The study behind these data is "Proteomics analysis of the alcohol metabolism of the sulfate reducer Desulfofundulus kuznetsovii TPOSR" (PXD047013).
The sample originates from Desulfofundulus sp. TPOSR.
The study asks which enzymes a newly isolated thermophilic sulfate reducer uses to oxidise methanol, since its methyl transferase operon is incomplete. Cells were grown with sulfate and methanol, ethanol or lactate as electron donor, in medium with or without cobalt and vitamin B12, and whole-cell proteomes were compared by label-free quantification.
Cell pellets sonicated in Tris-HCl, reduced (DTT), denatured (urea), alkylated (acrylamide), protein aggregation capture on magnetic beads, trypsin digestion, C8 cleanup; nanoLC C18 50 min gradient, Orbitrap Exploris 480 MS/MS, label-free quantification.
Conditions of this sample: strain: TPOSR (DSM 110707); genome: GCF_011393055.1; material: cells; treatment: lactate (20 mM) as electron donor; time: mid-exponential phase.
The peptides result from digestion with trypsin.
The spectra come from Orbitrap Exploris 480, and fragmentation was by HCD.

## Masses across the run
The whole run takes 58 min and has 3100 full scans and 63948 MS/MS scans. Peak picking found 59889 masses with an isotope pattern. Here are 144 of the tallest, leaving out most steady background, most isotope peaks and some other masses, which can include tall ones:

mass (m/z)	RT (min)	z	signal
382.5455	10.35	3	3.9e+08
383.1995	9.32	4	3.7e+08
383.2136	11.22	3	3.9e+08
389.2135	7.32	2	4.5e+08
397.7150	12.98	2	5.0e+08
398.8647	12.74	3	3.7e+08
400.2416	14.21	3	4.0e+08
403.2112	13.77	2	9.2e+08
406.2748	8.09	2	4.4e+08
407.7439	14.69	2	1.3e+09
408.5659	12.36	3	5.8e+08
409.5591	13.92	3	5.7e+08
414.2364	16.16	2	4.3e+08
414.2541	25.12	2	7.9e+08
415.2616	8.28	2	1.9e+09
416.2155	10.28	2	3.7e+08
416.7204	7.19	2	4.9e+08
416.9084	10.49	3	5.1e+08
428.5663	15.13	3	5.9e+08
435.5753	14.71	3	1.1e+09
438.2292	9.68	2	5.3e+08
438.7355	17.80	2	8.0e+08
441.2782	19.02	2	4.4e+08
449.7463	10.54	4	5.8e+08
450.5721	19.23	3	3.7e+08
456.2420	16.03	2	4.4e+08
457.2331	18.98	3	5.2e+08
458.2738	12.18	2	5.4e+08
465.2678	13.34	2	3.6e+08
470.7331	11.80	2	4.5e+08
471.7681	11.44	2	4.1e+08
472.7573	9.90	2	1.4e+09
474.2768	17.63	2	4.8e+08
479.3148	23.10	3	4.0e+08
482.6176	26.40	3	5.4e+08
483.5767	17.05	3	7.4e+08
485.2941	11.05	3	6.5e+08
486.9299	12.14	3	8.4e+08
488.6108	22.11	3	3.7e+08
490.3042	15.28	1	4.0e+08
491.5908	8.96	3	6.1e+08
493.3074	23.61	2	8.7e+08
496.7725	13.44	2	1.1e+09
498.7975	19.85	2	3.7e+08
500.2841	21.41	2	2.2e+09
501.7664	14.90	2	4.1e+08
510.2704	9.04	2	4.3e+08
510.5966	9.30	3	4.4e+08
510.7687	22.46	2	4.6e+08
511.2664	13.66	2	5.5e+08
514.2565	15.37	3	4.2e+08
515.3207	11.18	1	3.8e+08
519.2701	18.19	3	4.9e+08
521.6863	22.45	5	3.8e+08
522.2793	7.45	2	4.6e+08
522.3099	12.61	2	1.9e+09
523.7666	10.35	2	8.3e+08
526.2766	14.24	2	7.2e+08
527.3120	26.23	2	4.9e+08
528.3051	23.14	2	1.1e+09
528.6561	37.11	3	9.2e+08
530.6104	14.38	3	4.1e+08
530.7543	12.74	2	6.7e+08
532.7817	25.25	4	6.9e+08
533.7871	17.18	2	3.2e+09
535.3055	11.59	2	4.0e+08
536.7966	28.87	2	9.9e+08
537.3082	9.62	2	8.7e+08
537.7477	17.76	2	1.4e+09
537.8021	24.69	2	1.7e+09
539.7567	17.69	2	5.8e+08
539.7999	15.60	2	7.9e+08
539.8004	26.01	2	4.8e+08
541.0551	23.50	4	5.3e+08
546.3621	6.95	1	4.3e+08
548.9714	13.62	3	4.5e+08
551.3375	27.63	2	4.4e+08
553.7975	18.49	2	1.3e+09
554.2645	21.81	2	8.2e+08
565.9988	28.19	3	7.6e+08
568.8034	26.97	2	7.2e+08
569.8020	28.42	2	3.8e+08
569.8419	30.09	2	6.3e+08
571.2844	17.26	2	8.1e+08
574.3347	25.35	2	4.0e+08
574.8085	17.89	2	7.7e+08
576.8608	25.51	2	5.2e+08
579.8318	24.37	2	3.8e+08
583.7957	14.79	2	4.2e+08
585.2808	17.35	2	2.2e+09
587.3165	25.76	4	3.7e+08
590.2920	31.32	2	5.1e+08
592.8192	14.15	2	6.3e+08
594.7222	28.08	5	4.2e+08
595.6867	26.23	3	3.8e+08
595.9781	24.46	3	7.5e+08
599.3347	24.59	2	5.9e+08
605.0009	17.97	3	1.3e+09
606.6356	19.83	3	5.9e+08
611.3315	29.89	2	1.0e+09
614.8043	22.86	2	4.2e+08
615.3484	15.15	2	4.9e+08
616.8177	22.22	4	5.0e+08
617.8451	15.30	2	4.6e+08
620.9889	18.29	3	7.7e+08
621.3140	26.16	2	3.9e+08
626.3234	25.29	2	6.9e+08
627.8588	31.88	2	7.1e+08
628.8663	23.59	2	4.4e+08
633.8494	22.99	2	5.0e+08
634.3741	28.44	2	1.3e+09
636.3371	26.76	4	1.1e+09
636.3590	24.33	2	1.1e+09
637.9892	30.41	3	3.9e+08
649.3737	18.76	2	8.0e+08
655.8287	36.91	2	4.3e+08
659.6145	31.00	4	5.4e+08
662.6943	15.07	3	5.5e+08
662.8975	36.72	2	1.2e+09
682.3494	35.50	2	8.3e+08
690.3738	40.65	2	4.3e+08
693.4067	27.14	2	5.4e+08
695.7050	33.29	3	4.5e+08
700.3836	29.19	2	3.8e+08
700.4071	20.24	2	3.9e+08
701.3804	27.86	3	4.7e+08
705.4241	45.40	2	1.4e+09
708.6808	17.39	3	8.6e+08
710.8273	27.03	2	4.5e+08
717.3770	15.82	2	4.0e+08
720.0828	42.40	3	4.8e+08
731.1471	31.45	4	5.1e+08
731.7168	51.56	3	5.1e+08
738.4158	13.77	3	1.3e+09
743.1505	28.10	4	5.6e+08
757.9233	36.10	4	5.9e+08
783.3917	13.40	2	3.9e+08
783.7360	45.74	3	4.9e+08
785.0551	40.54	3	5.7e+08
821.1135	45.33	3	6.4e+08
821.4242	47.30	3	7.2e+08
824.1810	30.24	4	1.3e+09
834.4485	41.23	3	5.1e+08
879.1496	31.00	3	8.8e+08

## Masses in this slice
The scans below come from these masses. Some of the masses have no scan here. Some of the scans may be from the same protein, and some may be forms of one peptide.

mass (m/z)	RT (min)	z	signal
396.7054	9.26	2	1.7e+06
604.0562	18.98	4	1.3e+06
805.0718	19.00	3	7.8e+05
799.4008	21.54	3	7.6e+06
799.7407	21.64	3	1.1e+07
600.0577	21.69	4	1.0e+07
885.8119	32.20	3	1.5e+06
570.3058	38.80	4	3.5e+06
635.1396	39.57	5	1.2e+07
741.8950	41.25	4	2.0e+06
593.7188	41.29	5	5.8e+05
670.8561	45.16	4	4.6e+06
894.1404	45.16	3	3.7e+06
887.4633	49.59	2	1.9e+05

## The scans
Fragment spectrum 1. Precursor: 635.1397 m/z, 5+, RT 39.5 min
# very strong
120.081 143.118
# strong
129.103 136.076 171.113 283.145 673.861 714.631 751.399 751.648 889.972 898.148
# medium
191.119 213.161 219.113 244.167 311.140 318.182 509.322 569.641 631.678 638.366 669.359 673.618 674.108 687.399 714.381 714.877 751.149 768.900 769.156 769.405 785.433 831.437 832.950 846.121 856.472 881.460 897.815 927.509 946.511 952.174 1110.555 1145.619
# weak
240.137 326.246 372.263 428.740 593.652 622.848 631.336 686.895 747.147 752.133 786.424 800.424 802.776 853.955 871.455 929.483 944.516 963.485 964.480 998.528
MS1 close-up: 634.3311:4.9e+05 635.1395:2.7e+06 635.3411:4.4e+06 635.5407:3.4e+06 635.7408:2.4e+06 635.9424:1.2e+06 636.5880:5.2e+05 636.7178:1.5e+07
Marked peaks: y2 (244.167), y3 (372.263), y4 (509.322), y5 (638.366), y6 (785.433), y7 (856.472), y7 2+ (428.740), y8 (927.509), y10 (1145.619), y11 2+ (622.848), y12 2+ (686.895), y14 2+ (832.950), y15 2+ (889.972), y15 3+ (593.652), y16 2+ (946.511), y16 3+ (631.336), y21 3+ (802.776), y24 3+ (897.815), y25 3+ (952.174), b2 (171.113), b3 (318.182), b10 (1110.555), y1-H2O (129.103), y15-NH3 2+ (881.460), a2 (143.118), internal AF-CO (191.119), internal AF (219.113), internal FY-CO (283.145), internal FY (311.140), immonium F (120.081), immonium Y (136.076), y12 2+ isotope (687.399), y24 3+ isotope (898.148)
Proposed peptide: VAFYGVEKDTGLINYEKVFAAAFEHKPK (0.99)
Source protein: Serine hydroxymethyltransferase (glyA, A0A1M6HMU9, Desulfofundulus thermosubterraneus)

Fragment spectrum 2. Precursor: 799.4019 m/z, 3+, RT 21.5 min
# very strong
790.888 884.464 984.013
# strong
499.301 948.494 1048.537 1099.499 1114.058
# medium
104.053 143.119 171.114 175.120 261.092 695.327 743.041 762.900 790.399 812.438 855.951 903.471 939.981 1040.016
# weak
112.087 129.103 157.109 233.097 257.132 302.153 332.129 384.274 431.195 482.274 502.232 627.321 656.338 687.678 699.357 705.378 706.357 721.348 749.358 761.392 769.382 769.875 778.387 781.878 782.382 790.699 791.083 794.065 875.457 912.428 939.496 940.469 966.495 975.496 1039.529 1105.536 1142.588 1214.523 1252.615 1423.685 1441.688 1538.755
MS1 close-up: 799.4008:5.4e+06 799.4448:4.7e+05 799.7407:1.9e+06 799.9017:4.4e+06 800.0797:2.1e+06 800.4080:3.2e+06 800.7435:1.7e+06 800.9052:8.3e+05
Marked peaks: nothing assigned
Proposed peptide: unknown

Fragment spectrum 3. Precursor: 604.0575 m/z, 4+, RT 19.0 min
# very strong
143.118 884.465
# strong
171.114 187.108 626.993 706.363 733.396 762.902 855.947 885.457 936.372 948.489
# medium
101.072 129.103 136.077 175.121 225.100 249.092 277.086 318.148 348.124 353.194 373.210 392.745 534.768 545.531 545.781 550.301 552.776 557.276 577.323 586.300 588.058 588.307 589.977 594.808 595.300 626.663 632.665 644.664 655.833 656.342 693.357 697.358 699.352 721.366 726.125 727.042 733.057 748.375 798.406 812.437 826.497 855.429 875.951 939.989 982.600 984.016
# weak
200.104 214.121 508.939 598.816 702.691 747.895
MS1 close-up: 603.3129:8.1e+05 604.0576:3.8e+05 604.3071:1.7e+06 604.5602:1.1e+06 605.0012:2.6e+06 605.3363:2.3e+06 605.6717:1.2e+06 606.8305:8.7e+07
Marked peaks: y1 (175.121), y6 2+ (353.194), y9 2+ (534.768), y10 2+ (598.816), y11 2+ (655.833), y12 2+ (706.363), y13 2+ (762.902), y13 3+ (508.939), y14 2+ (812.437), y15 2+ (855.947), y16 2+ (884.465), y16 3+ (589.977), y17 2+ (948.489), y17 3+ (632.665), y18 2+ (984.016), y18 3+ (656.342), y19 3+ (699.352), y20 3+ (748.375), y21 4+ (586.300), b2 (171.114), b3 (318.148), y12-H2O 2+ (697.358), y16-NH3 2+ (875.951), y17-NH3 2+ (939.989), a2 (143.118), p-CH4SO 4+ (588.058), internal SV (187.108), internal AQ (200.104), internal M(+15.99)E-CO (249.092), internal M(+15.99)E (277.086), internal M(+15.99)EA (348.124), immonium Q (101.072), immonium Y (136.077), p-CH4SO 4+ isotope (588.307)
Proposed peptide: AVM(+15.99)EAQGSVLTNKYAEGYPGRR (0.99)
Source protein: Serine hydroxymethyltransferase (glyA, A0A1M6HMU9, Desulfofundulus thermosubterraneus)

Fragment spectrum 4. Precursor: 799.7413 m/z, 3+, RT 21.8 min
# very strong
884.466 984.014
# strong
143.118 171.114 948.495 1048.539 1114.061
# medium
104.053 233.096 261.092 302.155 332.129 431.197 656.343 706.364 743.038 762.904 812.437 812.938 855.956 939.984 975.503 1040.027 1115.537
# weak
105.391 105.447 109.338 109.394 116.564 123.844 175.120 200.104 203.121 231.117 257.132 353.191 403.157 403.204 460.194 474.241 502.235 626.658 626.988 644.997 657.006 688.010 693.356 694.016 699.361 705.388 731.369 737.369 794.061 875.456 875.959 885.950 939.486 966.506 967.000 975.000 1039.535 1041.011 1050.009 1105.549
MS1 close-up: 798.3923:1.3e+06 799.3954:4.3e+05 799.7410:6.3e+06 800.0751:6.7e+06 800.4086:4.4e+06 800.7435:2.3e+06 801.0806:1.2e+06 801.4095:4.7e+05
Against scan 3, the neutral mass is about 16.00 Da lighter. Shared peaks include scan 3's y12 2+, y13 2+, y14 2+, y15 2+, y16 2+, y17 2+, y18 2+ and y19 3+. Shifted by that mass, divided by the ion's charge: scan 3's b3 to 302.155, y20 3+ to 743.038.
Marked peaks: y1 (175.120), y6 (705.388), y6 2+ (353.191), y12 2+ (706.364), y13 2+ (762.904), y14 2+ (812.437), y15 2+ (855.956), y16 2+ (884.466), y17 2+ (948.495), y18 2+ (984.014), y19 2+ (1048.539), y19 3+ (699.361), y20 2+ (1114.061), y20 3+ (743.038), b2 (171.114), b3 (302.155), b4 (431.197), b5 (502.235), y16-H2O 2+ (875.456), y16-NH3 2+ (875.959), y17-H2O 2+ (939.486), y17-NH3 2+ (939.984), y18-H2O 2+ (975.000), y18-NH3 2+ (975.503), y19-H2O 2+ (1039.535), y19-NH3 2+ (1040.027), y20-NH3 2+ (1105.549), b13-H2O 2+ (656.343), a2 (143.118), a4 (403.204), a5 (474.241), p-NH3 3+ (794.061), internal AQ (200.104), internal VM-CO (203.121), internal VM (231.117), internal ME-CO (233.096), internal ME (261.092), internal MEA (332.129), immonium M (104.053), y14 2+ isotope (812.938)
Proposed peptide: AVMEAQGSVLTNKYAEGYPGRR (0.99)
Source protein: Serine hydroxymethyltransferase (glyA, A0A1M6HMU9, Desulfofundulus thermosubterraneus)

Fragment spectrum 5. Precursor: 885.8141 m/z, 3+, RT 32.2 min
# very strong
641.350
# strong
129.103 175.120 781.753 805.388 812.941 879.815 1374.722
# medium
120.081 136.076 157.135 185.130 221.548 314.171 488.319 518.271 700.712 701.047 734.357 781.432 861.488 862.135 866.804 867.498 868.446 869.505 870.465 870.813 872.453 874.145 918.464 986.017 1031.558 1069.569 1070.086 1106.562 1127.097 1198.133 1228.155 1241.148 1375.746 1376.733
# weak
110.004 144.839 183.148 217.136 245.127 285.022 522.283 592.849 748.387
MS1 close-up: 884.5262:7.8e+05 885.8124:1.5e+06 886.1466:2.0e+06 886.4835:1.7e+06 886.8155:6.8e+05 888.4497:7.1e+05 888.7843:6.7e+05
Marked peaks: y1 (175.120), y5 (518.271), y7 (734.357), y8 (805.388), y9 (918.464), y10 (1031.558), y13 (1374.722), y23 3+ (862.135), b2 (185.130), b3 (314.171), b11 2+ (641.350), b14 2+ (812.941), b19 2+ (1069.569), b23 2+ (1241.148), y2-NH3 (245.127), y20-NH3 2+ (1106.562), a2 (157.135), p-H2O 3+ (879.815)
Proposed peptide: AIELELGRQRDTLELIASENAASR (0.90)
Source protein: Serine hydroxymethyltransferase (glyA, A0A1M6HMU9, Desulfofundulus thermosubterraneus)

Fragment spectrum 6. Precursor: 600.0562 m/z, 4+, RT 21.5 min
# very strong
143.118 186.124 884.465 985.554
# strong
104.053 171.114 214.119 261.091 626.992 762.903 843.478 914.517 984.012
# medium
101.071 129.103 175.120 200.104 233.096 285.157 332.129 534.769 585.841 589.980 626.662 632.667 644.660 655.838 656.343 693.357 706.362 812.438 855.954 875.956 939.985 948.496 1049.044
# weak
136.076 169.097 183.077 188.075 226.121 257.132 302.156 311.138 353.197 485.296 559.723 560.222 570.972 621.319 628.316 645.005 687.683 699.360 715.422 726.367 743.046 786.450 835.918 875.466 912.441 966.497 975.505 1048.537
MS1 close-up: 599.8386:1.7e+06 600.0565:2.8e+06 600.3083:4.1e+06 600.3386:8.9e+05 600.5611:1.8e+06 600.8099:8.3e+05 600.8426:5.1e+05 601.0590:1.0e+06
Same neutral mass as scan 4, in a different charge state and at about the same time. The peaks in common include that scan's y14 2+, y15 2+, y16 2+, y17 2+, y18 2+, y19 2+, y19 3+ and y20 3+.
Marked peaks: y1 (175.120), y4 (485.296), y6 2+ (353.197), y9 2+ (534.769), y11 2+ (655.838), y12 2+ (706.362), y13 2+ (762.903), y14 2+ (812.438), y15 2+ (855.954), y15 3+ (570.972), y16 2+ (884.465), y16 3+ (589.980), y17 2+ (948.496), y17 3+ (632.667), y18 2+ (984.012), y18 3+ (656.343), y19 2+ (1048.537), y19 3+ (699.360), y20 3+ (743.046), b2 (171.114), b3 (302.156), y16-H2O 2+ (875.466), y16-NH3 2+ (875.956), y17-NH3 2+ (939.985), y18-NH3 2+ (975.505), a2 (143.118), internal AQ (200.104), internal ME-CO (233.096), internal ME (261.091), internal MEA (332.129), immonium Q (101.071), immonium M (104.053), immonium Y (136.076), y19 2+ isotope (1049.044)
Proposed peptide: AVMEAQGSVLTNKYAEGYPGRR (0.99)
Source protein: Serine hydroxymethyltransferase (glyA, A0A1M6HMU9, Desulfofundulus thermosubterraneus)

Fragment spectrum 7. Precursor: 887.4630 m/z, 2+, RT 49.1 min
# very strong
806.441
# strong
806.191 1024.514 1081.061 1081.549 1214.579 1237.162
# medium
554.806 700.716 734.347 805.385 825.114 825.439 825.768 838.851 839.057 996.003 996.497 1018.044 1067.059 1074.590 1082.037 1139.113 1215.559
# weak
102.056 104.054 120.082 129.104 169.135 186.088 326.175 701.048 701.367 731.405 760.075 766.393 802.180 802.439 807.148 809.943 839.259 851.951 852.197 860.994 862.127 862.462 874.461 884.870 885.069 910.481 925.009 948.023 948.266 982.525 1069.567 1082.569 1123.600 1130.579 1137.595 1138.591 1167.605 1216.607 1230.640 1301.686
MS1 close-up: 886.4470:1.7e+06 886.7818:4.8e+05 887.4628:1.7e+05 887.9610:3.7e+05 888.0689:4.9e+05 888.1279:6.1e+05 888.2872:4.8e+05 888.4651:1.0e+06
Marked peaks: y7 (734.347), y8 (805.385), immonium E (102.056)
Proposed peptide: QRDTLELIASENAASR (0.60)
Source protein: Serine hydroxymethyltransferase (glyA, A0A1M6HMU9, Desulfofundulus thermosubterraneus), if the peptide is right

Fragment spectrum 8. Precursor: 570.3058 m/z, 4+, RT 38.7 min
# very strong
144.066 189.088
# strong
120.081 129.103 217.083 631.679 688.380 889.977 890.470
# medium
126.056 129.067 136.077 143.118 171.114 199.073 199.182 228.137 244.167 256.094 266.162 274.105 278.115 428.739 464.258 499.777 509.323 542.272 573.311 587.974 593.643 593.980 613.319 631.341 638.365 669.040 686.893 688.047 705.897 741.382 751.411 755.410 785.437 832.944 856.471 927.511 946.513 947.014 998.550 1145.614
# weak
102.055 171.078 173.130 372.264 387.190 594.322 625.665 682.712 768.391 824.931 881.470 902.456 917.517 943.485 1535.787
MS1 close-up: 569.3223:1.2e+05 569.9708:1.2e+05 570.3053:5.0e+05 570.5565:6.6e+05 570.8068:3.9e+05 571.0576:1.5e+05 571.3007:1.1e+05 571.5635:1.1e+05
Relative to scan 1, this peptide measures about 893.47 Da lighter. Recurring here: that scan's y8, y10, y12 2+, y14 2+, y15 2+, y15 3+, y16 2+ and y16 3+. Shifted by that mass: scan 1's b10 to 217.083 (b2 here).
Marked peaks: y2 (244.167), y3 (372.264), y4 (509.323), y5 (638.365), y6 (785.437), y7 (856.471), y7 2+ (428.739), y8 (927.511), y8 2+ (464.258), y9 (998.550), y9 2+ (499.777), y10 (1145.614), y10 2+ (573.311), y12 2+ (686.893), y13 2+ (751.411), y14 2+ (832.944), y15 2+ (889.977), y15 3+ (593.643), y16 2+ (946.513), y16 3+ (631.341), y17 3+ (669.040), y18 3+ (688.047), b2 (217.083), b3 (274.105), b4 (387.190), y1-H2O (129.103), b2-H2O (199.073), b3-H2O (256.094), a2 (189.088), internal GL-CO (143.118), internal GL (171.114), internal IN (228.137), internal HK (266.162), internal NY (278.115), internal FEHK (542.272), immonium E (102.055), immonium F (120.081), immonium Y (136.077), y15 3+ isotope (593.980), y16 3+ isotope (631.679), y18 3+ isotope (688.380), y16 2+ isotope (947.014)
Proposed peptide: DTGLINYEKVFAAAFEHKPK (0.99)
Source protein: Serine hydroxymethyltransferase (glyA, A0A1M6HMU9, Desulfofundulus thermosubterraneus)

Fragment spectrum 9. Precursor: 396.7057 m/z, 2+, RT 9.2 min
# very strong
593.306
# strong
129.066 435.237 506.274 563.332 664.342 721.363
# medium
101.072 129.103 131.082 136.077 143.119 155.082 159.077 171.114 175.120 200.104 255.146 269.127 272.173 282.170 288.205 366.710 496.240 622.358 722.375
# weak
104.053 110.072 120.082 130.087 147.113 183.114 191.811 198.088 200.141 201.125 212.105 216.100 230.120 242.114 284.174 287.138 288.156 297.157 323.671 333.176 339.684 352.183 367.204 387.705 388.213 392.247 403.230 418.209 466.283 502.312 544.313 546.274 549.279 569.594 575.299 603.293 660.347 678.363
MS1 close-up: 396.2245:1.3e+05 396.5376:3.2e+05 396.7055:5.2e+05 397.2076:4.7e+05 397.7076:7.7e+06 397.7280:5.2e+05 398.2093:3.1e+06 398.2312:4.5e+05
Marked peaks: y1 (175.120), y2 (272.173), y3 (435.237), y4 (506.274), y5 (593.306), y5 2+ (297.157), y6 (664.342), y7 (721.363), b2 (129.066), b3 (200.104), b4 (287.138), y2-NH3 (255.146), y3-NH3 (418.209), y5-H2O (575.299), y6-H2O 2+ (323.671), y7-H2O 2+ (352.183), b4-H2O (269.127), a2 (101.072), p-H2O 2+ (387.705), internal AS-CO (131.082), internal AS (159.077), internal GAS-H2O (198.088), internal GAS (216.100), immonium Y (136.077)
Proposed peptide: AGASAYPR (0.99)
Source protein: Serine hydroxymethyltransferase (glyA, A0A1M6HMU9, Desulfofundulus thermosubterraneus)

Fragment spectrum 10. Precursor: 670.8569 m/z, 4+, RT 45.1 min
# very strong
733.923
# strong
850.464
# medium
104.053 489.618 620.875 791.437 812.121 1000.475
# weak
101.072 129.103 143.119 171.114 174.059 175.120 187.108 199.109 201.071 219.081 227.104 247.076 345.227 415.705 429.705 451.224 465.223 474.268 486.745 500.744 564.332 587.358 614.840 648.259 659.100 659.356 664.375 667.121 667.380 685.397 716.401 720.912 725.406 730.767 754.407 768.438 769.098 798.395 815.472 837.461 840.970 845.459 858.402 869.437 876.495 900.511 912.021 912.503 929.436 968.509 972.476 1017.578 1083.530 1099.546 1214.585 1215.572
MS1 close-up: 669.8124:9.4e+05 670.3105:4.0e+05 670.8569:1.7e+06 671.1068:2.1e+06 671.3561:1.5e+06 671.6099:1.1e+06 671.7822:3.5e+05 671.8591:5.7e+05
Marked peaks: y1 (175.120), y3 (345.227), y4 (474.268), y5 (587.358), y6 (716.401), y8 (900.511), y10 2+ (564.332), y11 2+ (620.875), y12 2+ (685.397), y13 2+ (733.923), y13 3+ (489.618), y14 2+ (791.437), y15 2+ (840.970), y16 2+ (876.495), y17 2+ (912.021), y21 3+ (768.438), y22 3+ (812.121), y23 3+ (850.464), b2 (247.076), b5 (648.259), b7 (858.402), b7 2+ (429.705), b8 (929.436), b8 2+ (465.223), b9 (1000.475), b9 2+ (500.744), b10 (1099.546), b11 (1214.585), y13-NH3 2+ (725.406), a2 (219.081), a9 (972.476), internal AV-CO (143.119), internal AV (171.114), internal PE-CO (199.109), internal PE (227.104), immonium M (104.053)
Proposed peptide: MDMNRPLAAVDPEIARAIELELGR (0.99)
Source protein: Serine hydroxymethyltransferase (glyA, A0A1M6HMU9, Desulfofundulus thermosubterraneus)

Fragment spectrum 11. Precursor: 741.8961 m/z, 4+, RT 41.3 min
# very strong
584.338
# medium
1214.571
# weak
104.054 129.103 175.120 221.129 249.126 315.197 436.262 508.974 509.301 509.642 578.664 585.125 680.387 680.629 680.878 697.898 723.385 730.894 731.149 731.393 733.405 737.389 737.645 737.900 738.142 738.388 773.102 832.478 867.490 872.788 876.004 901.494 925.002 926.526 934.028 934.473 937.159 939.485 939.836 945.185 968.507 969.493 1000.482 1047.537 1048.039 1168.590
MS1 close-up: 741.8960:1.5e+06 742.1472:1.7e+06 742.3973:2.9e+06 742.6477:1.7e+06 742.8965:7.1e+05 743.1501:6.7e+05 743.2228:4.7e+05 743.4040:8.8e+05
Relative to scan 10, this peptide measures about 284.16 Da heavier. Recurring here: scan 10's b9, b11 and y1. Moved by the same mass, divided by the ion's charge: that scan's y13 2+ to 876.004 (y15 2+ here), y13 3+ to 584.338 (y15 3+ here), y23 3+ to 945.185 (y25 3+ here).
Marked peaks: y1 (175.120), y5 2+ (315.197), y7 2+ (436.262), y13 3+ (508.974), y15 2+ (876.004), y15 3+ (584.338), y21 3+ (773.102), y25 3+ (945.185), b9 (1000.482), b11 (1214.571), b19 2+ (1047.537), b21 2+ (1168.590), y12-NH3 2+ (697.898), y15-NH3 2+ (867.490), y16-NH3 2+ (925.002), p-H2O 4+ (737.389), p-NH3 4+ (737.645), immonium M (104.054), p-NH3 4+ isotope (737.900), b19 2+ isotope (1048.039)
Proposed peptide: MDMNRPLAAVDPEIARAIELELGRQR (0.90)
Source protein: Serine hydroxymethyltransferase (glyA, A0A1M6HMU9, Desulfofundulus thermosubterraneus)

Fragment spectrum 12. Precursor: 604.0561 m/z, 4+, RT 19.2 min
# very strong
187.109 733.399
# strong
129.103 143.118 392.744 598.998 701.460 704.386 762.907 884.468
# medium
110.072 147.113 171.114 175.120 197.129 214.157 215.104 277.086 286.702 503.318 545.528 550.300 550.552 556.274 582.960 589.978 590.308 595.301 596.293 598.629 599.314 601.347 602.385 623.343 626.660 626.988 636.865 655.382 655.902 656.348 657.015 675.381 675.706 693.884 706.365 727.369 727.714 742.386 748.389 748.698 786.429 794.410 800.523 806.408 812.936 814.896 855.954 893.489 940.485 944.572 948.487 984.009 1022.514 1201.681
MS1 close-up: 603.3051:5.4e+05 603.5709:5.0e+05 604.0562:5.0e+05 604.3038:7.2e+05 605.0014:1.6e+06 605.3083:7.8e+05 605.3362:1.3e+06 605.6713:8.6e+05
The same precursor as scan 3 and at about the same time. The peaks in common include scan 3's y12 2+, y13 2+, y15 2+, y16 2+, y16 3+, y17 2+, y18 2+ and y18 3+.
Marked peaks: y1 (175.120), y12 2+ (706.365), y13 2+ (762.907), y15 2+ (855.954), y16 2+ (884.468), y16 3+ (589.978), y17 2+ (948.487), y18 2+ (984.009), y18 3+ (656.348), b2 (171.114), y10-NH3 2+ (590.308), a2 (143.118)
Proposed peptide: AVM(+15.99)EAQGSVLTNKYAEGYPGRR (0.90)
Source protein: Serine hydroxymethyltransferase (glyA, A0A1M6HMU9, Desulfofundulus thermosubterraneus)
Likely also present: QIANNAGAEGSVVVEKVK/3 at m/z 605.00, with y1 (147.113), y4 (503.318), y6 (701.460), y7 (800.523), y12 (1201.681)

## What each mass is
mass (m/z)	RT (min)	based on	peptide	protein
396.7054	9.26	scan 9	AGASAYPR	glyA
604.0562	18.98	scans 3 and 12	AVM(+15.99)EAQGSVLTNKYAEGYPGRR	glyA
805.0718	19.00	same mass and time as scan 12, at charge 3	AVM(+15.99)EAQGSVLTNKYAEGYPGRR	glyA
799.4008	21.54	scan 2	unassigned	-
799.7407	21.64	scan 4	AVMEAQGSVLTNKYAEGYPGRR	glyA
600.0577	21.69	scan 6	AVMEAQGSVLTNKYAEGYPGRR	glyA
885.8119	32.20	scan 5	AIELELGRQRDTLELIASENAASR	glyA
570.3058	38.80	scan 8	DTGLINYEKVFAAAFEHKPK	glyA
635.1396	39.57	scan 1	VAFYGVEKDTGLINYEKVFAAAFEHKPK	glyA
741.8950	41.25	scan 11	MDMNRPLAAVDPEIARAIELELGRQR	glyA
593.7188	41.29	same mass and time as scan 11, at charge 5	MDMNRPLAAVDPEIARAIELELGRQR	glyA
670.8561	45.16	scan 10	MDMNRPLAAVDPEIARAIELELGR	glyA
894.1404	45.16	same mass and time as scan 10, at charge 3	MDMNRPLAAVDPEIARAIELELGR	glyA
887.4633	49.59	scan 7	QRDTLELIASENAASR (uncertain)	glyA, if the peptide is right

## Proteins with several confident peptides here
- Scans 1, 3, 4, 5, 6, 8, 9, 10, 11 and 12: 7 peptides of Serine hydroxymethyltransferase (glyA, A0A1M6HMU9, Desulfofundulus thermosubterraneus). These scans cover residues 1-62, 141-168 and 172-179 of its 413 residues. Scan 7 may belong here too.